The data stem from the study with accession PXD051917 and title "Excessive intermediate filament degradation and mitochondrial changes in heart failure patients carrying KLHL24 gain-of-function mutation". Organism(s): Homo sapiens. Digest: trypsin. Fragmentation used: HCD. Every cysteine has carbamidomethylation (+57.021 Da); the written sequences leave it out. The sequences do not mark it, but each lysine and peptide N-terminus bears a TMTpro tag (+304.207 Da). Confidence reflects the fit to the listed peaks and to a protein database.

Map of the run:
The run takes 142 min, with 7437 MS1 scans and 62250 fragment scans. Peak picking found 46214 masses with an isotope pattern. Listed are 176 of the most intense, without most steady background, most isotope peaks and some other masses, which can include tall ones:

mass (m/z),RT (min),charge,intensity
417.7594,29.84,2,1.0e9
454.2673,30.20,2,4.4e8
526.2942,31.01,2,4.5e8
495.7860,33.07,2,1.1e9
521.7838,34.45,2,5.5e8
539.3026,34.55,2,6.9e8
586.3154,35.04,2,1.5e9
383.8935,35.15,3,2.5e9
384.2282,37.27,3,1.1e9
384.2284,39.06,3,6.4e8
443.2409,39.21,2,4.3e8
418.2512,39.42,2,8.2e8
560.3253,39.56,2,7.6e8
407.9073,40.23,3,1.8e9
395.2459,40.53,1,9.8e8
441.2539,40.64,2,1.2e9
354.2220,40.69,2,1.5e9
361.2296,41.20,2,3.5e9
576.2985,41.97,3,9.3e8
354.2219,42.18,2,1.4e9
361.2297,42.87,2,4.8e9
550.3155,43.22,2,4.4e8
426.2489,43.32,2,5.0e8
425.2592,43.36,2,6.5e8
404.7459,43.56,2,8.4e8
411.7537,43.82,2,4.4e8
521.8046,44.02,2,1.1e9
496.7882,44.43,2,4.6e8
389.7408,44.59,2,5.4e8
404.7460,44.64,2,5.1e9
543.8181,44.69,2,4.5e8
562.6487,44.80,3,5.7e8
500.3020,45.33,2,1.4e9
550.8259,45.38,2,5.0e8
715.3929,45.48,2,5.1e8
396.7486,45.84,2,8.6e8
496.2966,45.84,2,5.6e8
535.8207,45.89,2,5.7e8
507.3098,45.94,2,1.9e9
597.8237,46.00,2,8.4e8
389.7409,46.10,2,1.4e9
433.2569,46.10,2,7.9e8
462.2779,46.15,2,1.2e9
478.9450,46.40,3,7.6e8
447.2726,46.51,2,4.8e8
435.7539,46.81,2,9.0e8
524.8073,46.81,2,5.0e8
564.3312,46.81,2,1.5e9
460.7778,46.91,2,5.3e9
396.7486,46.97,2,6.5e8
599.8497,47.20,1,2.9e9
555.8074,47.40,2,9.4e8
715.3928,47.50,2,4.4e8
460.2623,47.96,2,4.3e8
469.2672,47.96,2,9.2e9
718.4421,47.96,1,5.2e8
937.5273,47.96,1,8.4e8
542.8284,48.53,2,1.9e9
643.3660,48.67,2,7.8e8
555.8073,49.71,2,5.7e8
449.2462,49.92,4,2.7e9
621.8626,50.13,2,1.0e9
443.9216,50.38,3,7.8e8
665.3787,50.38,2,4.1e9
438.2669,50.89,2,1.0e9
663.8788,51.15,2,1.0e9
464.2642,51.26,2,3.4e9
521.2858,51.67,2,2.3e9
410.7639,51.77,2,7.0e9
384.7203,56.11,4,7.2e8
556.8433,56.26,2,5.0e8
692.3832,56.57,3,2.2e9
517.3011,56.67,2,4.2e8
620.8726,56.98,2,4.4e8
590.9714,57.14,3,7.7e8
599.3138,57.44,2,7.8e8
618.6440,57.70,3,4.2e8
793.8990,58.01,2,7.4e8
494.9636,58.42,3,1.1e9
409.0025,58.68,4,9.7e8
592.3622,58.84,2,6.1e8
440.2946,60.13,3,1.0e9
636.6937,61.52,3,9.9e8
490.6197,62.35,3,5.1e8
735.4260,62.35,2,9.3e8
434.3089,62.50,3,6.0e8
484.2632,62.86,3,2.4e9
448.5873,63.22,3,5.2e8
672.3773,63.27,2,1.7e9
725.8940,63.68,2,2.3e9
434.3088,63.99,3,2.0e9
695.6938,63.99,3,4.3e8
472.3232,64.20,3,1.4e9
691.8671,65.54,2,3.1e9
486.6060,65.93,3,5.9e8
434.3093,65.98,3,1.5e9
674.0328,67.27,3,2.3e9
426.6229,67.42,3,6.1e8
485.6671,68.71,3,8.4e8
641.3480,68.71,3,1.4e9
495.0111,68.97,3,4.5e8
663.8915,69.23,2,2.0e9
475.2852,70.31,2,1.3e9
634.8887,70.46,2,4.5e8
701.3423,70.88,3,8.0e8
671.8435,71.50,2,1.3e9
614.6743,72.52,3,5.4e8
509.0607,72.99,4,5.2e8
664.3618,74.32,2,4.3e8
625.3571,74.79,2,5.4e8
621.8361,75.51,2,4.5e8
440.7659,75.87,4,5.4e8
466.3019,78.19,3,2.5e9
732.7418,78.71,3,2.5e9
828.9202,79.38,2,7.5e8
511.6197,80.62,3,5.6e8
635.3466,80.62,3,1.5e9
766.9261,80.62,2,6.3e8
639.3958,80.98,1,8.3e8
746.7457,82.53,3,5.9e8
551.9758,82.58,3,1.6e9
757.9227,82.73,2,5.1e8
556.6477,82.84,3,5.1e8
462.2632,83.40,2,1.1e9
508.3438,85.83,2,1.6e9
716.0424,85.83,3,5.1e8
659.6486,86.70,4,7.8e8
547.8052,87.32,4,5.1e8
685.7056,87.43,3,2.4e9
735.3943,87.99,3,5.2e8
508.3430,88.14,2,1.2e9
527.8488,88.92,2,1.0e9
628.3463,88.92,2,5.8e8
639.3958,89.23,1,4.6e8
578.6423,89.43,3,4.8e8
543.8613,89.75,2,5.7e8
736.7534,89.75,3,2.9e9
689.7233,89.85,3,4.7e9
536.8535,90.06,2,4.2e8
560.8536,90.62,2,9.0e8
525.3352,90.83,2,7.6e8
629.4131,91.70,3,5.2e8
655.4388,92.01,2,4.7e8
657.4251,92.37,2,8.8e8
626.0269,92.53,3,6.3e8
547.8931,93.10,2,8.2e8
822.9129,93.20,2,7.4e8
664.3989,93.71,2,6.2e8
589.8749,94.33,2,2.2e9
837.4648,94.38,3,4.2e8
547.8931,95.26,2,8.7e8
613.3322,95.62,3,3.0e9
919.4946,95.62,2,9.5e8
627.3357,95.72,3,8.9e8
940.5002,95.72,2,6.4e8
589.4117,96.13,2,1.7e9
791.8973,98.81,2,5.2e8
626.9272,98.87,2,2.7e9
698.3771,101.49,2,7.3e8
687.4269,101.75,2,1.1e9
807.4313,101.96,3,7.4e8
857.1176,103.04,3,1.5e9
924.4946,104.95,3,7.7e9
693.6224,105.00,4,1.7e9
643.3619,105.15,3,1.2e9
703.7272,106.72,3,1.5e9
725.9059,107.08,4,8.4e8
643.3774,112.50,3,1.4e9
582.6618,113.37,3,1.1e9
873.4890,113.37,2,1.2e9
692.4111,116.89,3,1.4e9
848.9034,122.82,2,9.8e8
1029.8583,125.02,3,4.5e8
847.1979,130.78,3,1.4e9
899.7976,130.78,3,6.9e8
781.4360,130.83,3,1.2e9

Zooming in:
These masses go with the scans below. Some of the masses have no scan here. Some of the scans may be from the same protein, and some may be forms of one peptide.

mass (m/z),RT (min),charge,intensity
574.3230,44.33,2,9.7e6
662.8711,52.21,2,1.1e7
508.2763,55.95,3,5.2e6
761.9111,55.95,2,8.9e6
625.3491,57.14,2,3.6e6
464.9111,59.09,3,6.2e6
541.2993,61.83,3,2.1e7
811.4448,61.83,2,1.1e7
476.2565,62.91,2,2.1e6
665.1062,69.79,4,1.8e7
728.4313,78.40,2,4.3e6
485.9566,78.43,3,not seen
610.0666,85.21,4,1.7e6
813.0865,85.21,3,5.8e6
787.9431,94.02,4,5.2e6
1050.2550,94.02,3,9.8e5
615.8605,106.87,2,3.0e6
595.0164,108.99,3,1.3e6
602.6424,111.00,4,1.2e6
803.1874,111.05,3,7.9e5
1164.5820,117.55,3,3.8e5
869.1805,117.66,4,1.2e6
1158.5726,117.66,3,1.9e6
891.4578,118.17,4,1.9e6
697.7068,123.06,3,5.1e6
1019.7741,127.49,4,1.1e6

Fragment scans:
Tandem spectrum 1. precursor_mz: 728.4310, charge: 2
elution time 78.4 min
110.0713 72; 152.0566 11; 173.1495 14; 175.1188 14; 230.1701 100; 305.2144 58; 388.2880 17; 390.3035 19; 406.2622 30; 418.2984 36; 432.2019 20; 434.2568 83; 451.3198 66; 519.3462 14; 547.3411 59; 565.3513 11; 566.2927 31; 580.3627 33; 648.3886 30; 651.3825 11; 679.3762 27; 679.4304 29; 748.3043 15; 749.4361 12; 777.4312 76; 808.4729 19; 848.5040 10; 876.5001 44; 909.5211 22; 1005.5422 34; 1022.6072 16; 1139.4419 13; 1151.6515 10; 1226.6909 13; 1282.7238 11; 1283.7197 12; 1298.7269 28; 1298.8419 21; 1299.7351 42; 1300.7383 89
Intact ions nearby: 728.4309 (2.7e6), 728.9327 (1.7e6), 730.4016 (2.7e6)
Peak identities: 434.26 b1, 777.43 b4, 451.32 y1, 547.34 b2, 305.21 whole tag, 876.50 b5, 1005.54 b6, 580.36 y2, 406.26 a1, 648.39 b3, 679.43 y3, 909.52 y5, 808.47 y4, 1022.61 y6, 519.35 a2, 749.44 a4, 848.50 a5
Best candidate: ELTEVEK (90%); else EITEVEK (5%)
I/L variants: identical fragment masses.
Source protein: Kinesin-like protein KIF13A (KIF13A, Q9H1H9) (or a close relative)

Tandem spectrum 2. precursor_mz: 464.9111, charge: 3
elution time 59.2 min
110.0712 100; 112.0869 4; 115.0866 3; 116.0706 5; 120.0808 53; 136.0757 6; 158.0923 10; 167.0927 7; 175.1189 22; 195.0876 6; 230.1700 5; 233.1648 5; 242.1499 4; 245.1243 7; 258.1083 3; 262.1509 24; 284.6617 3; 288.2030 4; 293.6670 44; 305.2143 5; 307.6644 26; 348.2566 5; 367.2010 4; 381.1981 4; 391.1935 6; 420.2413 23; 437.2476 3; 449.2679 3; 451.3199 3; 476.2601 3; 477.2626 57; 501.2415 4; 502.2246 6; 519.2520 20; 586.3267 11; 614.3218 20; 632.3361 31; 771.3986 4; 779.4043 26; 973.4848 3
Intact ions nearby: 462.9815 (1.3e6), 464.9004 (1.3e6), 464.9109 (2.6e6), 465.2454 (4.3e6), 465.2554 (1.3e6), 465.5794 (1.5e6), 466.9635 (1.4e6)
Peak identities: 110.07 immonium H, 477.26 b2, 120.08 immonium F, 632.34 y5, 307.66 b3++, 779.40 y6, 262.15 y2, 420.24 b1, 175.12 y1, 519.25 y4, 614.32 b3, 586.33 a3, 158.09 y1-NH3, 245.12 y2-NH3, 167.09 internal-GH-CO, 195.09 internal-GH, 502.22 y4-NH3, 391.19 y3, 305.21 whole tag, 501.24 y4-H2O, 242.15 internal-LQ, 112.09 immonium R-NH3, 381.20 b4++, 449.27 a2, 258.11 internal-QE, 973.48 y8
Best candidate: DGHFLQESR (99%)
Source protein: Syncoilin (SYNC, Q9H7C4)

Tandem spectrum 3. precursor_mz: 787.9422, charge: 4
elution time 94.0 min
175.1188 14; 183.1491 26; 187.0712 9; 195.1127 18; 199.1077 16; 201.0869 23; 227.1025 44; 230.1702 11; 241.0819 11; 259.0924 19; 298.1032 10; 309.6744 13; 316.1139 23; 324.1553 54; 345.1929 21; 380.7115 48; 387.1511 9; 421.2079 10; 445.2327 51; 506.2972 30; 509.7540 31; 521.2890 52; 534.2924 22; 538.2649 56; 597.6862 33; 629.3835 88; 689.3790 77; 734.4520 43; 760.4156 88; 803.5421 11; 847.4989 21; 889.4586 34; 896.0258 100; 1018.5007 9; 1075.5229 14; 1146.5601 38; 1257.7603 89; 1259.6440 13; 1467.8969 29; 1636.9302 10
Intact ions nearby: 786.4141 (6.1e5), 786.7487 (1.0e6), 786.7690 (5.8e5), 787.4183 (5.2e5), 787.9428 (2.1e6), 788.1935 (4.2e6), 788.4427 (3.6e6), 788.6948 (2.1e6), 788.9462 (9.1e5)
Peak identities: 896.03 y14++, 1257.76 y9, 760.42 b5, 629.38 y9++, 689.38 b4, 324.16 internal-PPE, 521.29 b2, 227.10 internal-EP, 734.45 y11++, 1146.56 b9, 889.46 b6, 597.69 y14+++, 1467.90 y11, 201.09 internal-AE, 316.11 internal-EEG, 534.29 internal-PPEPI, 847.50 y13++, 259.09 internal-EE, 195.11 internal-PP, 199.11 internal-EP-CO, 175.12 y1, 1075.52 b8, 1259.64 b10, 803.54 y4, 241.08 internal-EE-H2O, 298.10 internal-EEG-H2O, 421.21 internal-PPEP, 387.15 internal-AEEG, 187.07 internal-EG, 1018.50 b7
Best candidate: SEPAAEEGALVPPEPIPGTAQPVKR (99%)
Source protein: Tether containing UBX domain for GLUT4 (ASPSCR1, Q9BZE9)

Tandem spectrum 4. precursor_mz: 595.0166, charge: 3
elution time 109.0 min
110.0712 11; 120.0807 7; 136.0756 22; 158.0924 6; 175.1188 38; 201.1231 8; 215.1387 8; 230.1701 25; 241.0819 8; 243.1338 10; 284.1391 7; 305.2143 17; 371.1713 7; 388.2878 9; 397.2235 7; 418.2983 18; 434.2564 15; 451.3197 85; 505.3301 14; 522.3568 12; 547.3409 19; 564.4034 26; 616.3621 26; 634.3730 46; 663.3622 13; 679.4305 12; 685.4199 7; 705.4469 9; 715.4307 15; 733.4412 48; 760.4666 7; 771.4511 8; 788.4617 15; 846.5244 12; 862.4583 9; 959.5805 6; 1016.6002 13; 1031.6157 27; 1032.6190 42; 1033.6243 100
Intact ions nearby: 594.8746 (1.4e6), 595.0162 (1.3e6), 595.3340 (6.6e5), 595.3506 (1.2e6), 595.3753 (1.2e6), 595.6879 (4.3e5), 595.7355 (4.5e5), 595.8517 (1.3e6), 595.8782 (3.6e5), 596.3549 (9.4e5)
Peak identities: 451.32 y1, 733.44 b4, 634.37 b3, 616.36 b3-H2O, 564.40 y2, 547.34 b2, 305.21 whole tag, 715.43 b4-H2O, 434.26 b1, 679.43 y3, 846.52 b5, 705.45 a4
Best candidate: ELSVLEEDIK (99%)
Source protein: E3 ubiquitin-protein ligase COP1 (COP1, Q8NHY2)

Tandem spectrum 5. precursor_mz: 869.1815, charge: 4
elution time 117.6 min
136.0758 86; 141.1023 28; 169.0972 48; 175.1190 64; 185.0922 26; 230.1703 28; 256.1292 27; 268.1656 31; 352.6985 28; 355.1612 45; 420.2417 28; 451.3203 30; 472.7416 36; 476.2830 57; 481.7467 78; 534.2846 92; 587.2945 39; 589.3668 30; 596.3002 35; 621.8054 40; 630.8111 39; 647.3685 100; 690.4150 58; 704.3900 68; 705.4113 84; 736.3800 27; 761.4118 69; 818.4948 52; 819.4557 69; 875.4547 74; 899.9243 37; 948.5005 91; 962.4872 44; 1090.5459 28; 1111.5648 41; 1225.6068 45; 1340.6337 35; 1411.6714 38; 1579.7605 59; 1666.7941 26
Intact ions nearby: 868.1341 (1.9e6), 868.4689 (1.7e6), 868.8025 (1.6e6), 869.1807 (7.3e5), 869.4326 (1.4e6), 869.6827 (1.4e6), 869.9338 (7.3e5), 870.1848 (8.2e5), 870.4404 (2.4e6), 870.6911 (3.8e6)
Peak identities: 647.37 b3, 534.28 b2, 948.50 y8, 136.08 immonium Y, 875.45 b6, 819.46 y7, 761.41 b5, 704.39 b4, 175.12 y1, 1579.76 y14, 690.42 y6, 476.28 y4, 169.10 internal-PA, 355.16 internal-PAAD, 1225.61 y10, 962.49 b7, 1111.56 y9, 1411.67 y12, 1340.63 y11, 589.37 y5, 1090.55 b8, 420.24 b1, 141.10 internal-PA-CO, 256.13 internal-SPA, 185.09 internal-SP, 1666.79 y15
Best candidate: DNLGGNSQTSMIATISPAADNYEETLSTLR (99%)
Source protein: Kinesin-like protein KIF13A (KIF13A, Q9H1H9)

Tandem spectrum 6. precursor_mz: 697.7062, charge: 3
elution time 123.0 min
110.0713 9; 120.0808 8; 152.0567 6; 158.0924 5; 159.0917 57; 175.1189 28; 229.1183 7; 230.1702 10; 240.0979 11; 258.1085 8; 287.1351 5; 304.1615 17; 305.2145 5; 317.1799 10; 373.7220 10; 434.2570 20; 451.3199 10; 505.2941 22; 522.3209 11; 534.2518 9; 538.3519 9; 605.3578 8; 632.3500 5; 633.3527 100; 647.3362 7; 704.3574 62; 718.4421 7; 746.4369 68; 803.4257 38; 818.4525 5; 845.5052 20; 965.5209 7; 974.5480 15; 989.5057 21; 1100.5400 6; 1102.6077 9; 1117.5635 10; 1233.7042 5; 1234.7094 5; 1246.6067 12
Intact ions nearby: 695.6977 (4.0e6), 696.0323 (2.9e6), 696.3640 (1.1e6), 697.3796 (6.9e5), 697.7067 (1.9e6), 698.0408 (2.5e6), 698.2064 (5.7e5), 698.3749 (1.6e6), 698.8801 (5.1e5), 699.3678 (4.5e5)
Peak identities: 633.35 b3, 746.44 b4, 704.36 y6, 159.09 immonium W, 803.43 y7, 175.12 y1, 505.29 b2, 989.51 y8, 845.51 b5, 434.26 b1, 304.16 y2, 974.55 b6, 1246.61 y10, 240.10 internal-EQ-H2O, 1117.56 y9, 1102.61 b7, 534.25 y4, 605.36 a3, 258.11 internal-EQ, 718.44 a4, 229.12 internal-VE, 647.34 y5, 1100.54 y9-NH3, 305.21 whole tag, 158.09 y1-NH3, 287.14 y2-NH3
Best candidate: EAQLVEQWVGLTEER (99%)
Source protein: Kinesin-like protein KIF13A (KIF13A, Q9H1H9)

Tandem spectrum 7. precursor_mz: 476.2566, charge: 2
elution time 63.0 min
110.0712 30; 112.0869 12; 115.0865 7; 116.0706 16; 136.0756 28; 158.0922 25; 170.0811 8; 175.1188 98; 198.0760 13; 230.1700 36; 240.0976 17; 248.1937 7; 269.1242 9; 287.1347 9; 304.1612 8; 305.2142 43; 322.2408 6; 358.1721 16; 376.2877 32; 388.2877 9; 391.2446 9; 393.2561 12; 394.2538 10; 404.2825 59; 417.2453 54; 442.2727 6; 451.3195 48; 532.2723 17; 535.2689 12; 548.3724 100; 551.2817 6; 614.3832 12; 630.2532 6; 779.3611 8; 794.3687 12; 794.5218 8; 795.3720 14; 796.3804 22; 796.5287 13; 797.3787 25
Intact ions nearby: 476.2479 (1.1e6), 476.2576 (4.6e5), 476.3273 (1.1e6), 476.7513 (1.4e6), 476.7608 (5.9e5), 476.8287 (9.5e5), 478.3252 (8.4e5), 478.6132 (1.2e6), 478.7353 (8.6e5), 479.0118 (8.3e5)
Peak identities: nothing assigned
Best candidate: no reliable match

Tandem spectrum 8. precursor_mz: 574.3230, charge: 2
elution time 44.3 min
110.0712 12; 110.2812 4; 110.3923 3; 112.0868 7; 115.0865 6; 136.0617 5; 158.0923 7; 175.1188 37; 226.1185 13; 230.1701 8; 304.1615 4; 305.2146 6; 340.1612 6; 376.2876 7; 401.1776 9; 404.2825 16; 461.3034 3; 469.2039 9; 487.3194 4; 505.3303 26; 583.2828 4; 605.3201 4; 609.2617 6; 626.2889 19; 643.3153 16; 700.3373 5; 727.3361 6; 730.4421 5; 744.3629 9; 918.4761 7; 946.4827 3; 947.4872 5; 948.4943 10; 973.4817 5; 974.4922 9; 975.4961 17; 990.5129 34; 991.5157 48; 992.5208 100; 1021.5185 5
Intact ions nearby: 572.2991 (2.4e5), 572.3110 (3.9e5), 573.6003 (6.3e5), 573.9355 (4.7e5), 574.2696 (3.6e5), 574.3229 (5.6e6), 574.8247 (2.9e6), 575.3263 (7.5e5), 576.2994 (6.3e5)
Peak identities: 175.12 y1, 505.33 b2, 626.29 y5-NH3, 643.32 y5, 404.28 b1, 469.20 internal-PQNE, 401.18 y3-NH3, 744.36 y6, 158.09 y1-NH3, 376.29 a1, 112.09 immonium R-NH3, 340.16 internal-PQN, 305.21 whole tag, 727.34 y6-NH3, 730.44 b4, 487.32 b2-H2O, 304.16 y2
Best candidate: VTPQNER (99%)
Source protein: Kinesin-like protein KIF13A (KIF13A, Q9H1H9)

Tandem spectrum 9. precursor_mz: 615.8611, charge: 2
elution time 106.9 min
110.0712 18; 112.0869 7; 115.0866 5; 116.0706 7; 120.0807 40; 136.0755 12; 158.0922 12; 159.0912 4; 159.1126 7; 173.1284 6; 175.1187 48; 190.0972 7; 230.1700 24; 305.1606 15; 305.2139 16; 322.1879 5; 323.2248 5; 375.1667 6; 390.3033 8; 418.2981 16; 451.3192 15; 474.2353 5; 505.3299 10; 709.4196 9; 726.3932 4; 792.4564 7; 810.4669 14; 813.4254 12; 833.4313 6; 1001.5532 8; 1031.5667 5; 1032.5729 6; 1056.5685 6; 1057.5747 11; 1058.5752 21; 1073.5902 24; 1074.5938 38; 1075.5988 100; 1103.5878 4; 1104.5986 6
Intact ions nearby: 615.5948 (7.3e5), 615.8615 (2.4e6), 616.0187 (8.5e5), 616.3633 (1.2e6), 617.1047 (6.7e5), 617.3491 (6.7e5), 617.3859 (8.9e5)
Peak identities: 175.12 y1, 120.08 immonium F, 305.21 whole tag, 418.30 b1, 305.16 y2-NH3, 810.47 b5, 158.09 y1-NH3, 813.43 y7, 505.33 b2, 709.42 b4, 390.30 a1, 112.09 immonium R-NH3, 792.46 b5-H2O, 322.19 y2, 726.39 y6
Best candidate: LSFGTVFR (99%)
Source protein: Zinc finger MYM-type protein 2 (ZMYM2, Q9UBW7)

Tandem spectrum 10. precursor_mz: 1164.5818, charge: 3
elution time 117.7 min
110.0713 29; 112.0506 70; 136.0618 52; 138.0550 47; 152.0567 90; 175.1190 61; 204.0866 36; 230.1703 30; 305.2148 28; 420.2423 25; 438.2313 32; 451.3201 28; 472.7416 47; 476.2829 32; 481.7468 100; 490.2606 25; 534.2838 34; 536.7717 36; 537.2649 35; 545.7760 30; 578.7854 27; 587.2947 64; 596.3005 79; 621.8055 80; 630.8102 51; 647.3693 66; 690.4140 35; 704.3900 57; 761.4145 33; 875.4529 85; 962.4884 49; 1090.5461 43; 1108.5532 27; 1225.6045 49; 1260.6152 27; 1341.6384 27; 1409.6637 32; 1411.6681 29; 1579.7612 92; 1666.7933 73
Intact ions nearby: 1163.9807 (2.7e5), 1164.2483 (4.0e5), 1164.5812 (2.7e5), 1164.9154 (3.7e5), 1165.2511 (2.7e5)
Peak identities: 1579.76 y14, 875.45 b6, 1666.79 y15, 647.37 b3, 175.12 y1, 704.39 b4, 962.49 b7, 1225.60 y10, 1090.55 b8, 690.41 y6, 534.28 b2, 761.41 b5, 476.28 y4, 1411.67 y12, 305.21 whole tag, 1260.62 b10-H2O, 420.24 b1
Best candidate: DNLGGNSQTSM(+15.99)IATISPAADNYEETLSTLR via the M+2 peak (85%); else something else (15%)
Source protein: Kinesin-like protein KIF13A (KIF13A, Q9H1H9)

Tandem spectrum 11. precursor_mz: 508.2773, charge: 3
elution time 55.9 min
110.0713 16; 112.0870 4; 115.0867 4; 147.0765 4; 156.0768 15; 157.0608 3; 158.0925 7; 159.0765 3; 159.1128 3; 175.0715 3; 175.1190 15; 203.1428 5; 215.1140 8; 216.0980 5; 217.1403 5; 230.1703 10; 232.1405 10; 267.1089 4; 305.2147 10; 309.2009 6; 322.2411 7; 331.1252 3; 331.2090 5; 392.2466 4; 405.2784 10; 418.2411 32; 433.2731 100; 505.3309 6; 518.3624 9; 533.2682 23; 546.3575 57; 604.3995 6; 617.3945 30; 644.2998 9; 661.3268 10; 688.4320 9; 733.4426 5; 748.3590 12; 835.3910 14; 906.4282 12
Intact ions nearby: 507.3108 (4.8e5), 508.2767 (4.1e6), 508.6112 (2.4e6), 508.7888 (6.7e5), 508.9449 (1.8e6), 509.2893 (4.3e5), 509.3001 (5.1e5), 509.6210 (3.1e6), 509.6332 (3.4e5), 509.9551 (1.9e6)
Peak identities: 433.27 b1, 546.36 b2, 418.24 y4, 617.39 b3, 533.27 y5, 175.12 y1, 835.39 y8, 906.43 y9, 748.36 y7, 405.28 a1, 661.33 y6, 232.14 y2, 305.21 whole tag, 644.30 y6-NH3, 518.36 a2, 688.43 b4, 215.11 y2-NH3, 158.09 y1-NH3, 216.10 internal-SQ, 331.21 y3, 112.09 immonium R-NH3, 147.08 internal-SS-CO, 175.07 internal-SS, 157.06 internal-SS-H2O, 331.13 internal-SQD, 159.08 internal-AS
Best candidate: QIAASSQDSVGR (99%)
Source protein: Delta-1-pyrroline-5-carboxylate synthase (ALDH18A1, P54886)

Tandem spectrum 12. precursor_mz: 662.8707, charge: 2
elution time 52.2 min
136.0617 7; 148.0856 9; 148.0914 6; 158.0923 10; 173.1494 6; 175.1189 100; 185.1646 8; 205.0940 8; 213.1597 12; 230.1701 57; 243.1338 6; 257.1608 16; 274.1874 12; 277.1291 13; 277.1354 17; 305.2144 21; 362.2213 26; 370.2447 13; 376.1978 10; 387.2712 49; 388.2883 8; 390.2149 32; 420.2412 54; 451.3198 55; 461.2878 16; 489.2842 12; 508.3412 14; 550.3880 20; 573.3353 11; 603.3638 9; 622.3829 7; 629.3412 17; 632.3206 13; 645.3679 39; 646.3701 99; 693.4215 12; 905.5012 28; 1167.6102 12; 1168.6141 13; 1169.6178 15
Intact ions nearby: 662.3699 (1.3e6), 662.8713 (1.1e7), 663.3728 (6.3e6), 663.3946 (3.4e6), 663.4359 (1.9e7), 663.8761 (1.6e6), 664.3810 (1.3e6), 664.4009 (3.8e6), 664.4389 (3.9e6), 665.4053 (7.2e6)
Peak identities: 451.32 y1, 420.24 b1, 905.50 y6, 305.21 whole tag, 508.34 y2, 632.32 b3, 693.42 y4, 622.38 y3
Best candidate: DPDANGK (99%)
Source protein: NADH dehydrogenase [ubiquinone] 1 alpha subcomplex subunit 9, mitochondrial (NDUFA9, Q16795)

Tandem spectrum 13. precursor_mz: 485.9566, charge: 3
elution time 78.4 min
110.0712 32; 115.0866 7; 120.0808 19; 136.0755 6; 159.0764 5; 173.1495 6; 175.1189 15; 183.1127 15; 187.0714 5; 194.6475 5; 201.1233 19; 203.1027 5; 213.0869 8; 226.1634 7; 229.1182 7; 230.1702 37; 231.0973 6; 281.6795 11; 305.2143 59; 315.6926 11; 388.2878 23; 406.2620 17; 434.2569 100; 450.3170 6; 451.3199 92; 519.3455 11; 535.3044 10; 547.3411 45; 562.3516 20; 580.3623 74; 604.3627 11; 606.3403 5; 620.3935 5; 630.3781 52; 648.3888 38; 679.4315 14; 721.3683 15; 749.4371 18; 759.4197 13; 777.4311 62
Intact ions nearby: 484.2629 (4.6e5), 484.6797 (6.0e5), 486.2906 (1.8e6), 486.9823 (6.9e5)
The same neutral mass as scan 1, in a different charge state and at about the same time. Recurring here: scan 1's b1, b2, b3, b4, y1, y2 and y3.
Peak identities: 434.26 b1, 451.32 y1, 580.36 y2, 777.43 b4, 305.21 whole tag, 630.38 b3-H2O, 547.34 b2, 648.39 b3, 562.35 y2-H2O, 201.12 internal-EV-CO, 749.44 a4, 406.26 a1, 679.43 y3, 759.42 b4-H2O, 281.68 y2-H2O++, 519.35 a2, 213.09 internal-TE-H2O, 226.16 y1++, 229.12 internal-EV, 231.10 internal-TE, 203.10 internal-TE-CO, 620.39 a3
Best candidate: ELTEVEK (90%); else EITEVEK (5%)
I/L variants: identical fragment masses.
Source protein: Kinesin-like protein KIF13A (KIF13A, Q9H1H9) (or a close relative)

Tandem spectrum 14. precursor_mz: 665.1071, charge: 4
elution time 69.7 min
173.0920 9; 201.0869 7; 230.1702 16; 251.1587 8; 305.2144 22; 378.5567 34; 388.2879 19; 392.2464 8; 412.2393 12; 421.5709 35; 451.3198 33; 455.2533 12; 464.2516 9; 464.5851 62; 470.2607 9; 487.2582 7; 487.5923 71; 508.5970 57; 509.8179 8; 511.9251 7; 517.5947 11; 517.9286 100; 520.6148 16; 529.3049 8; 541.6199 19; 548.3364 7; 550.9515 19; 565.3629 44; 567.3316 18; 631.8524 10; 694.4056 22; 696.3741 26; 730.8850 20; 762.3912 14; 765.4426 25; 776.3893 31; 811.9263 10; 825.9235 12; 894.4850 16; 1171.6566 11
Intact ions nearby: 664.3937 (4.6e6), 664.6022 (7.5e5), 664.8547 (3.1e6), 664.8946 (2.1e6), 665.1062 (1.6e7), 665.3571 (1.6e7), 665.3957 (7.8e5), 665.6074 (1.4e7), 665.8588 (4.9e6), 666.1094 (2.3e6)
Peak identities: 517.93 b8+++, 464.59 b7+++, 565.36 y2, 421.57 b6+++, 378.56 b5+++, 451.32 y1, 776.39 b8++, 696.37 b7++, 765.44 y4, 305.21 whole tag, 694.41 y3, 550.95 b9+++, 567.33 b5++, 894.49 y5, 825.92 b9++, 631.85 b6++, 173.09 internal-EA-CO, 509.82 b4++, 392.25 b1, 529.30 b2, 201.09 internal-EA, 548.34 y2-NH3
Best candidate: SHGKDEECVLEAENK (99%)
Source protein: B-cell receptor-associated protein 29 (BCAP29, Q9UHQ4)

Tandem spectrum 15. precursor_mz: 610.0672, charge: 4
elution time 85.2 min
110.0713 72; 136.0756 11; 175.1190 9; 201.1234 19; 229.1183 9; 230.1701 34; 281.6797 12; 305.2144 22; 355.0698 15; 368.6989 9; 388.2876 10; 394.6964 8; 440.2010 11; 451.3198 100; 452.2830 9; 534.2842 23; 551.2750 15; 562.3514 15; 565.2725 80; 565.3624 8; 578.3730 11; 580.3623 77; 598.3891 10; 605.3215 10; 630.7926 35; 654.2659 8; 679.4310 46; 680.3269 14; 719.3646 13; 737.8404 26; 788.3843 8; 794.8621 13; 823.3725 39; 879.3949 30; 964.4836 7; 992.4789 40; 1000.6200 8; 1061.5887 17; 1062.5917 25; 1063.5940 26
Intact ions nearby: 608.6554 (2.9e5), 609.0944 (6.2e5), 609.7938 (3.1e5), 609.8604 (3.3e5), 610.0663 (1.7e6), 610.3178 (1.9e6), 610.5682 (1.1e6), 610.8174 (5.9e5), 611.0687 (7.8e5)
Peak identities: 451.32 y1, 565.27 b7++, 580.36 y2, 110.07 immonium H, 679.43 y3, 992.48 b6, 823.37 b12++, 630.79 b8++, 879.39 b5, 737.84 b10++, 534.28 b2, 305.21 whole tag, 201.12 internal-VE-CO, 1061.59 y7-NH3, 562.35 y2-H2O, 680.33 b9++, 719.36 b4, 794.86 b11++, 281.68 y2-H2O++, 605.32 b3, 229.12 internal-VE, 964.48 a6
Best candidate: NDANCIHMVDNGIVEK (99%)
Source protein: Rap1 GTPase-GDP dissociation stimulator 1 (RAP1GDS1, P52306)

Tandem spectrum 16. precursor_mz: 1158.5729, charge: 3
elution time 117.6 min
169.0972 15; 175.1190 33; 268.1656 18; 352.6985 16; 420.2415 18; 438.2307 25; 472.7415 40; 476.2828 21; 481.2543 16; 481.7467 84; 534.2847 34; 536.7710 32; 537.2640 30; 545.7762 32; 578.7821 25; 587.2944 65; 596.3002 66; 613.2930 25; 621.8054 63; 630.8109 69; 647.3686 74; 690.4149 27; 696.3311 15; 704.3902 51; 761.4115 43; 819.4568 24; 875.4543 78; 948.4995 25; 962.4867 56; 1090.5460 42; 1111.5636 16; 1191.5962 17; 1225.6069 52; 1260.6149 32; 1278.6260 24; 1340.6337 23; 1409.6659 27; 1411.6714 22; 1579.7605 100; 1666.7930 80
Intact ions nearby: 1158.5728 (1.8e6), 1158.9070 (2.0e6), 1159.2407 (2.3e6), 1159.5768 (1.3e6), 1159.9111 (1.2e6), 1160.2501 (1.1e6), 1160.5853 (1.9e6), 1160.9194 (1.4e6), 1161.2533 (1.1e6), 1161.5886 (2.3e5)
Same neutral mass as scan 5, in a different charge state and at about the same time. Recurring here: scan 5's y7, y8, y9, y10, y11, y12, y14 and y15.
Peak identities: 1579.76 y14, 1666.79 y15, 875.45 b6, 647.37 b3, 962.49 b7, 1225.61 y10, 704.39 b4, 761.41 b5, 1090.55 b8, 534.28 b2, 175.12 y1, 1260.61 b10-H2O, 1409.67 b11, 690.41 y6, 948.50 y8, 819.46 y7, 1278.63 b10, 1340.63 y11, 1411.67 y12, 476.28 y4, 420.24 b1, 1191.60 b9, 1111.56 y9, 169.10 internal-PA
Best candidate: DNLGGNSQTSMIATISPAADNYEETLSTLR (99%)
Source protein: Kinesin-like protein KIF13A (KIF13A, Q9H1H9)

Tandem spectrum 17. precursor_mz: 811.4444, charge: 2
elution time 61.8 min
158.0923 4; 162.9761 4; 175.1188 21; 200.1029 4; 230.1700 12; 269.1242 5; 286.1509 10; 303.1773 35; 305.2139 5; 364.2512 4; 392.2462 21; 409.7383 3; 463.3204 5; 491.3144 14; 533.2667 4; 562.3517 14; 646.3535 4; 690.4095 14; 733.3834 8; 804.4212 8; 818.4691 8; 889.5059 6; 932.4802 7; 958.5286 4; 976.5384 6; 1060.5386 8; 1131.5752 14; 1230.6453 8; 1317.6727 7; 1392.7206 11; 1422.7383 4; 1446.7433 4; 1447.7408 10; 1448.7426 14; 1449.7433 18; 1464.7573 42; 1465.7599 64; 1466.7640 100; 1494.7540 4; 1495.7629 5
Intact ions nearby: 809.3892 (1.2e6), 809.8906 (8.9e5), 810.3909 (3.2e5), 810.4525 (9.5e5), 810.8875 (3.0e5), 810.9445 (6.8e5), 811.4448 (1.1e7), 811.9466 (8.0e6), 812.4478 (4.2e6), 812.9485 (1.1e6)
Peak identities: 303.18 y2, 175.12 y1, 392.25 b1, 1131.58 y10, 491.31 b2, 690.41 b4, 562.35 b3, 286.15 y2-NH3, 1230.65 y11, 733.38 y6, 1060.54 y9, 818.47 b5, 804.42 y7, 932.48 y8, 889.51 b6, 976.54 b7, 305.21 whole tag, 463.32 a2, 158.09 y1-NH3, 533.27 y4, 364.25 a1, 958.53 b7-H2O, 646.35 y5, 200.10 internal-AQ
Best candidate: SVAQQASLTEQR (99%)
Source protein: Rap1 GTPase-GDP dissociation stimulator 1 (RAP1GDS1, P52306)

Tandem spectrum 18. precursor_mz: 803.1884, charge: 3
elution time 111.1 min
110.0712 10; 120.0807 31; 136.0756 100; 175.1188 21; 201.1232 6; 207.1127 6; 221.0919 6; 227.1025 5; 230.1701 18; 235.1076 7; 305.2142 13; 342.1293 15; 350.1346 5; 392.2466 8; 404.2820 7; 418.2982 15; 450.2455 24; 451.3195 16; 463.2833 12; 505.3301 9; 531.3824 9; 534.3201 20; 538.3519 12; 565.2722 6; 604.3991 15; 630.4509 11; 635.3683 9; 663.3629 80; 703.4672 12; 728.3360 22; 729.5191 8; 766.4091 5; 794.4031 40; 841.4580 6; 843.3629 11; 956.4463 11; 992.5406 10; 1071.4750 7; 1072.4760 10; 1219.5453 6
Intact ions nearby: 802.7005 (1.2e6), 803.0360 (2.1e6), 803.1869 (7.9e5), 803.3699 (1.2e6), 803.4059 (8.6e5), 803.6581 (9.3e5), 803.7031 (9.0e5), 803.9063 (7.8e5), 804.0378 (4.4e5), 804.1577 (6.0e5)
Peak identities: 451.32 y1, 418.30 b1, 305.21 whole tag, 630.45 b3, 505.33 y2-NH3, 531.38 b2, 729.52 b4
Best candidate: IIVVPLKENSALAK (90%)
Source protein: Kinesin-like protein KIF13A (KIF13A, Q9H1H9)
Likely also present: SAAEMYGSSFDLDYDFQR [z=3] - 175.12 y1, 450.25 y3, 463.28 b2, 534.32 b3, 565.27 y4, 663.36 b4, 728.34 y5, 794.40 b5, 843.36 y6, 956.45 y7, 1071.48 y8

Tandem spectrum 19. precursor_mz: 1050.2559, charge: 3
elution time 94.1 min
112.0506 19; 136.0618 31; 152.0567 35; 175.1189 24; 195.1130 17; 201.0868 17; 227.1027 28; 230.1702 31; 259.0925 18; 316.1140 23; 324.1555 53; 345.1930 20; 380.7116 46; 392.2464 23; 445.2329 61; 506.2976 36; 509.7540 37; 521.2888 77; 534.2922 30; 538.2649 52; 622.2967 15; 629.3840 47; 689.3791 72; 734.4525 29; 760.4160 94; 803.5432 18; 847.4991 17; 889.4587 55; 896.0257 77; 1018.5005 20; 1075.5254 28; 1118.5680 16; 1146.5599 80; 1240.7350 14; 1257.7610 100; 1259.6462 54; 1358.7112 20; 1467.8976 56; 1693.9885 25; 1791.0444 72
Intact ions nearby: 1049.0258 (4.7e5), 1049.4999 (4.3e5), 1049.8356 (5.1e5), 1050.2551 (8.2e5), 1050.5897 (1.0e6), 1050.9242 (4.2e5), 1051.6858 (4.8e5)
The same neutral mass as scan 3, in a different charge state and at about the same time. Recurring here: scan 3's y1, y4, y9, y9++, y11, y11++, y13++ and y14++.
Peak identities: 1257.76 y9, 760.42 b5, 1146.56 b9, 521.29 b2, 896.03 y14++, 689.38 b4, 1791.04 y14, 1467.90 y11, 889.46 b6, 1259.65 b10, 324.16 internal-PPE, 629.38 y9++, 534.29 internal-PPEPI, 734.45 y11++, 1075.53 b8, 227.10 internal-EP, 1693.99 y13, 175.12 y1, 316.11 internal-EEG, 392.25 b1, 1358.71 b11, 1018.50 b7, 803.54 y4, 259.09 internal-EE, 847.50 y13++, 201.09 internal-AE, 195.11 internal-PP, 1118.57 a9, 1240.74 y9-NH3
Best candidate: SEPAAEEGALVPPEPIPGTAQPVKR (99%)
Source protein: Tether containing UBX domain for GLUT4 (ASPSCR1, Q9BZE9)

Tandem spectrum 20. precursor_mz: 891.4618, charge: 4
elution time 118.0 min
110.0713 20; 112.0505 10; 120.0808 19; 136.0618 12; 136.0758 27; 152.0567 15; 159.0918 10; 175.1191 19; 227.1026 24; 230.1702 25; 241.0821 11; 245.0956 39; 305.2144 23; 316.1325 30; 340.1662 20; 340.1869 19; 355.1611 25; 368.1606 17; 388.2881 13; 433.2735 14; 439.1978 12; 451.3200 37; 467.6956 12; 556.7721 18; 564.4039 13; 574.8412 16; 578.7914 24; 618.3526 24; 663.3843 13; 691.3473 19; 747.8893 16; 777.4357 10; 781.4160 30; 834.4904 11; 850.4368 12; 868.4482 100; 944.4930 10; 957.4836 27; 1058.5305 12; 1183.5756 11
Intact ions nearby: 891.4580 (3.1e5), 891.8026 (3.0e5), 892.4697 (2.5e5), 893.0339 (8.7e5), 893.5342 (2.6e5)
Peak identities: 957.48 y8, 578.79 b7++, 305.21 whole tag, 110.07 immonium H, 175.12 y1, 691.35 b9++, 747.89 b10++, 1058.53 y9, 944.49 b5
Best candidate: M(+15.99)QHLNPDPQLIPEQITTDITPECLVSPR (90%)
Source protein: Fermitin family homolog 2 (FERMT2, Q96AC1)

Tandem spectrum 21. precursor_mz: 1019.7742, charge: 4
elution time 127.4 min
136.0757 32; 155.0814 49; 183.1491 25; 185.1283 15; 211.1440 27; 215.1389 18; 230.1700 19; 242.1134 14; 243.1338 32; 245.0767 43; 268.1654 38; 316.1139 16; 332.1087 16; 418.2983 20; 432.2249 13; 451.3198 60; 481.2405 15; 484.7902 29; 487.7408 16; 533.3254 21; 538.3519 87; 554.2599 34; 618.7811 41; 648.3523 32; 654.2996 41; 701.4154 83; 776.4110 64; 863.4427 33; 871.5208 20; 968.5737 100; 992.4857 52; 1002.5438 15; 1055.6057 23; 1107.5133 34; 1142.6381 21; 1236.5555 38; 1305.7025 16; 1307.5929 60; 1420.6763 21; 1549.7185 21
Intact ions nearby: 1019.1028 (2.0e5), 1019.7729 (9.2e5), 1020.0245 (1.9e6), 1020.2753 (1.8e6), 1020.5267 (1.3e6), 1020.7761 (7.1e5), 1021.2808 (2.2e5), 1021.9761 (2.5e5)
Peak identities: 968.57 y6, 538.35 y2, 701.42 y3, 776.41 b4, 1307.59 b9, 451.32 y1, 992.49 b6, 155.08 internal-GP, 245.08 internal-ED, 268.17 internal-GPL, 1236.56 b8, 1107.51 b7, 863.44 b5, 243.13 internal-LE, 136.08 immonium Y, 648.35 b3, 484.79 y6++, 211.14 internal-PL, 183.15 internal-PL-CO, 1055.61 y7, 1549.72 b11, 1142.64 y8, 533.33 b2, 1420.68 b10, 418.30 b1, 871.52 y5, 215.14 internal-IT, 316.11 internal-DEA, 1305.70 y9, 332.11 internal-SED, 185.13 internal-AL, 242.11 internal-PGS
Best candidate: LDDQSEDEALELEGPLITPGSGSIYSSPGLYSK (99%)
Source protein: Fermitin family homolog 2 (FERMT2, Q96AC1)

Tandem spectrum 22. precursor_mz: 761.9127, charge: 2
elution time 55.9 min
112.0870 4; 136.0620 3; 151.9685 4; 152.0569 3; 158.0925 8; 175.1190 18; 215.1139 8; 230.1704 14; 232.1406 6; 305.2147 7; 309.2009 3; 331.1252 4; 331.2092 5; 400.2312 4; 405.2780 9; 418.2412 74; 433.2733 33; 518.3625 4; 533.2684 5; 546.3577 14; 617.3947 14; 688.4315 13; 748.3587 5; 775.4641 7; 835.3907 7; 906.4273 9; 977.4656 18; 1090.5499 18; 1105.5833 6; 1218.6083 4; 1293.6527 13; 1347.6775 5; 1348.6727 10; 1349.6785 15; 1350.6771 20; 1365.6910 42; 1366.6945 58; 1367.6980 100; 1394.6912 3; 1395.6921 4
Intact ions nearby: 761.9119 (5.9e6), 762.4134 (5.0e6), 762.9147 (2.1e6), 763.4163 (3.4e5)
The same neutral mass as scan 11, at another charge and at about the same time. Recurring here: that scan's y1, y2, y3, y4, y5, y7, y8 and y9.
Peak identities: 418.24 y4, 433.27 b1, 1090.55 y11, 175.12 y1, 977.47 y10, 546.36 b2, 617.39 b3, 688.43 b4, 906.43 y9, 405.28 a1, 215.11 y2-NH3, 158.09 y1-NH3, 835.39 y8, 775.46 b5, 305.21 whole tag, 232.14 y2, 1105.58 b8, 331.21 y3, 748.36 y7, 533.27 y5, 112.09 immonium R-NH3, 518.36 a2, 331.13 internal-SQD, 400.23 y4-H2O
Best candidate: QIAASSQDSVGR (99%)
Source protein: Delta-1-pyrroline-5-carboxylate synthase (ALDH18A1, P54886)

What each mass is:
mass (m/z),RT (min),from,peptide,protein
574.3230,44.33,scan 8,VTPQNER,KIF13A
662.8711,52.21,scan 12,DPDANGK,NDUFA9
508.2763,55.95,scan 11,QIAASSQDSVGR,ALDH18A1
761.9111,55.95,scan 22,QIAASSQDSVGR,ALDH18A1
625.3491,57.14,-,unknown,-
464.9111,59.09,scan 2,DGHFLQESR,SYNC
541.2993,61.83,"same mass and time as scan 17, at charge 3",SVAQQASLTEQR,RAP1GDS1
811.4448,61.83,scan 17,SVAQQASLTEQR,RAP1GDS1
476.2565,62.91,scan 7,unknown,-
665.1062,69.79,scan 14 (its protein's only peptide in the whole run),SHGKDEECVLEAENK,BCAP29 (rests on one peptide)
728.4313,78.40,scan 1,ELTEVEK,KIF13A (or a close relative)
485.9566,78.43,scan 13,ELTEVEK,KIF13A (or a close relative)
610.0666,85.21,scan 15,NDANCIHMVDNGIVEK,RAP1GDS1
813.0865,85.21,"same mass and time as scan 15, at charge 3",NDANCIHMVDNGIVEK,RAP1GDS1
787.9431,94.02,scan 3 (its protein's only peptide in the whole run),SEPAAEEGALVPPEPIPGTAQPVKR,ASPSCR1 (rests on one peptide)
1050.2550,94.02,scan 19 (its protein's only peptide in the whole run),SEPAAEEGALVPPEPIPGTAQPVKR,ASPSCR1 (rests on one peptide)
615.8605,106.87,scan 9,LSFGTVFR,ZMYM2
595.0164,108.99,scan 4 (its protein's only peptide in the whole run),ELSVLEEDIK,COP1 (rests on one peptide)
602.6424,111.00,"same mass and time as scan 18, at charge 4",IIVVPLKENSALAK,KIF13A
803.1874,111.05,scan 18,IIVVPLKENSALAK,KIF13A
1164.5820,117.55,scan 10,DNLGGNSQTSM(+15.99)IATISPAADNYEETLSTLR via the M+2 peak,KIF13A
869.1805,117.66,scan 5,DNLGGNSQTSMIATISPAADNYEETLSTLR,KIF13A
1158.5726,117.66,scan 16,DNLGGNSQTSMIATISPAADNYEETLSTLR,KIF13A
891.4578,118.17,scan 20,M(+15.99)QHLNPDPQLIPEQITTDITPECLVSPR,FERMT2
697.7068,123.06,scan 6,EAQLVEQWVGLTEER,KIF13A
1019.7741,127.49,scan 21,LDDQSEDEALELEGPLITPGSGSIYSSPGLYSK,FERMT2

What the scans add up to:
- Scans 1, 5, 6, 8, 10, 13, 16 and 18: 5 peptides of Kinesin-like protein KIF13A (KIF13A, Q9H1H9). These scans cover residues 315-344, 1130-1144, 1243-1249, 1651-1657 and 1664-1677 of its 1805 residues. 1 of the peptides could also come from a close relative.
- Scans 15 and 17: 2 peptides of Rap1 GTPase-GDP dissociation stimulator 1 (RAP1GDS1, P52306). These scans cover residues 346-361 and 591-602 of its 607 residues.
- Scans 20 and 21: 2 peptides of Fermitin family homolog 2 (FERMT2, Q96AC1). These scans cover residues 155-187 and 498-525 of its 680 residues.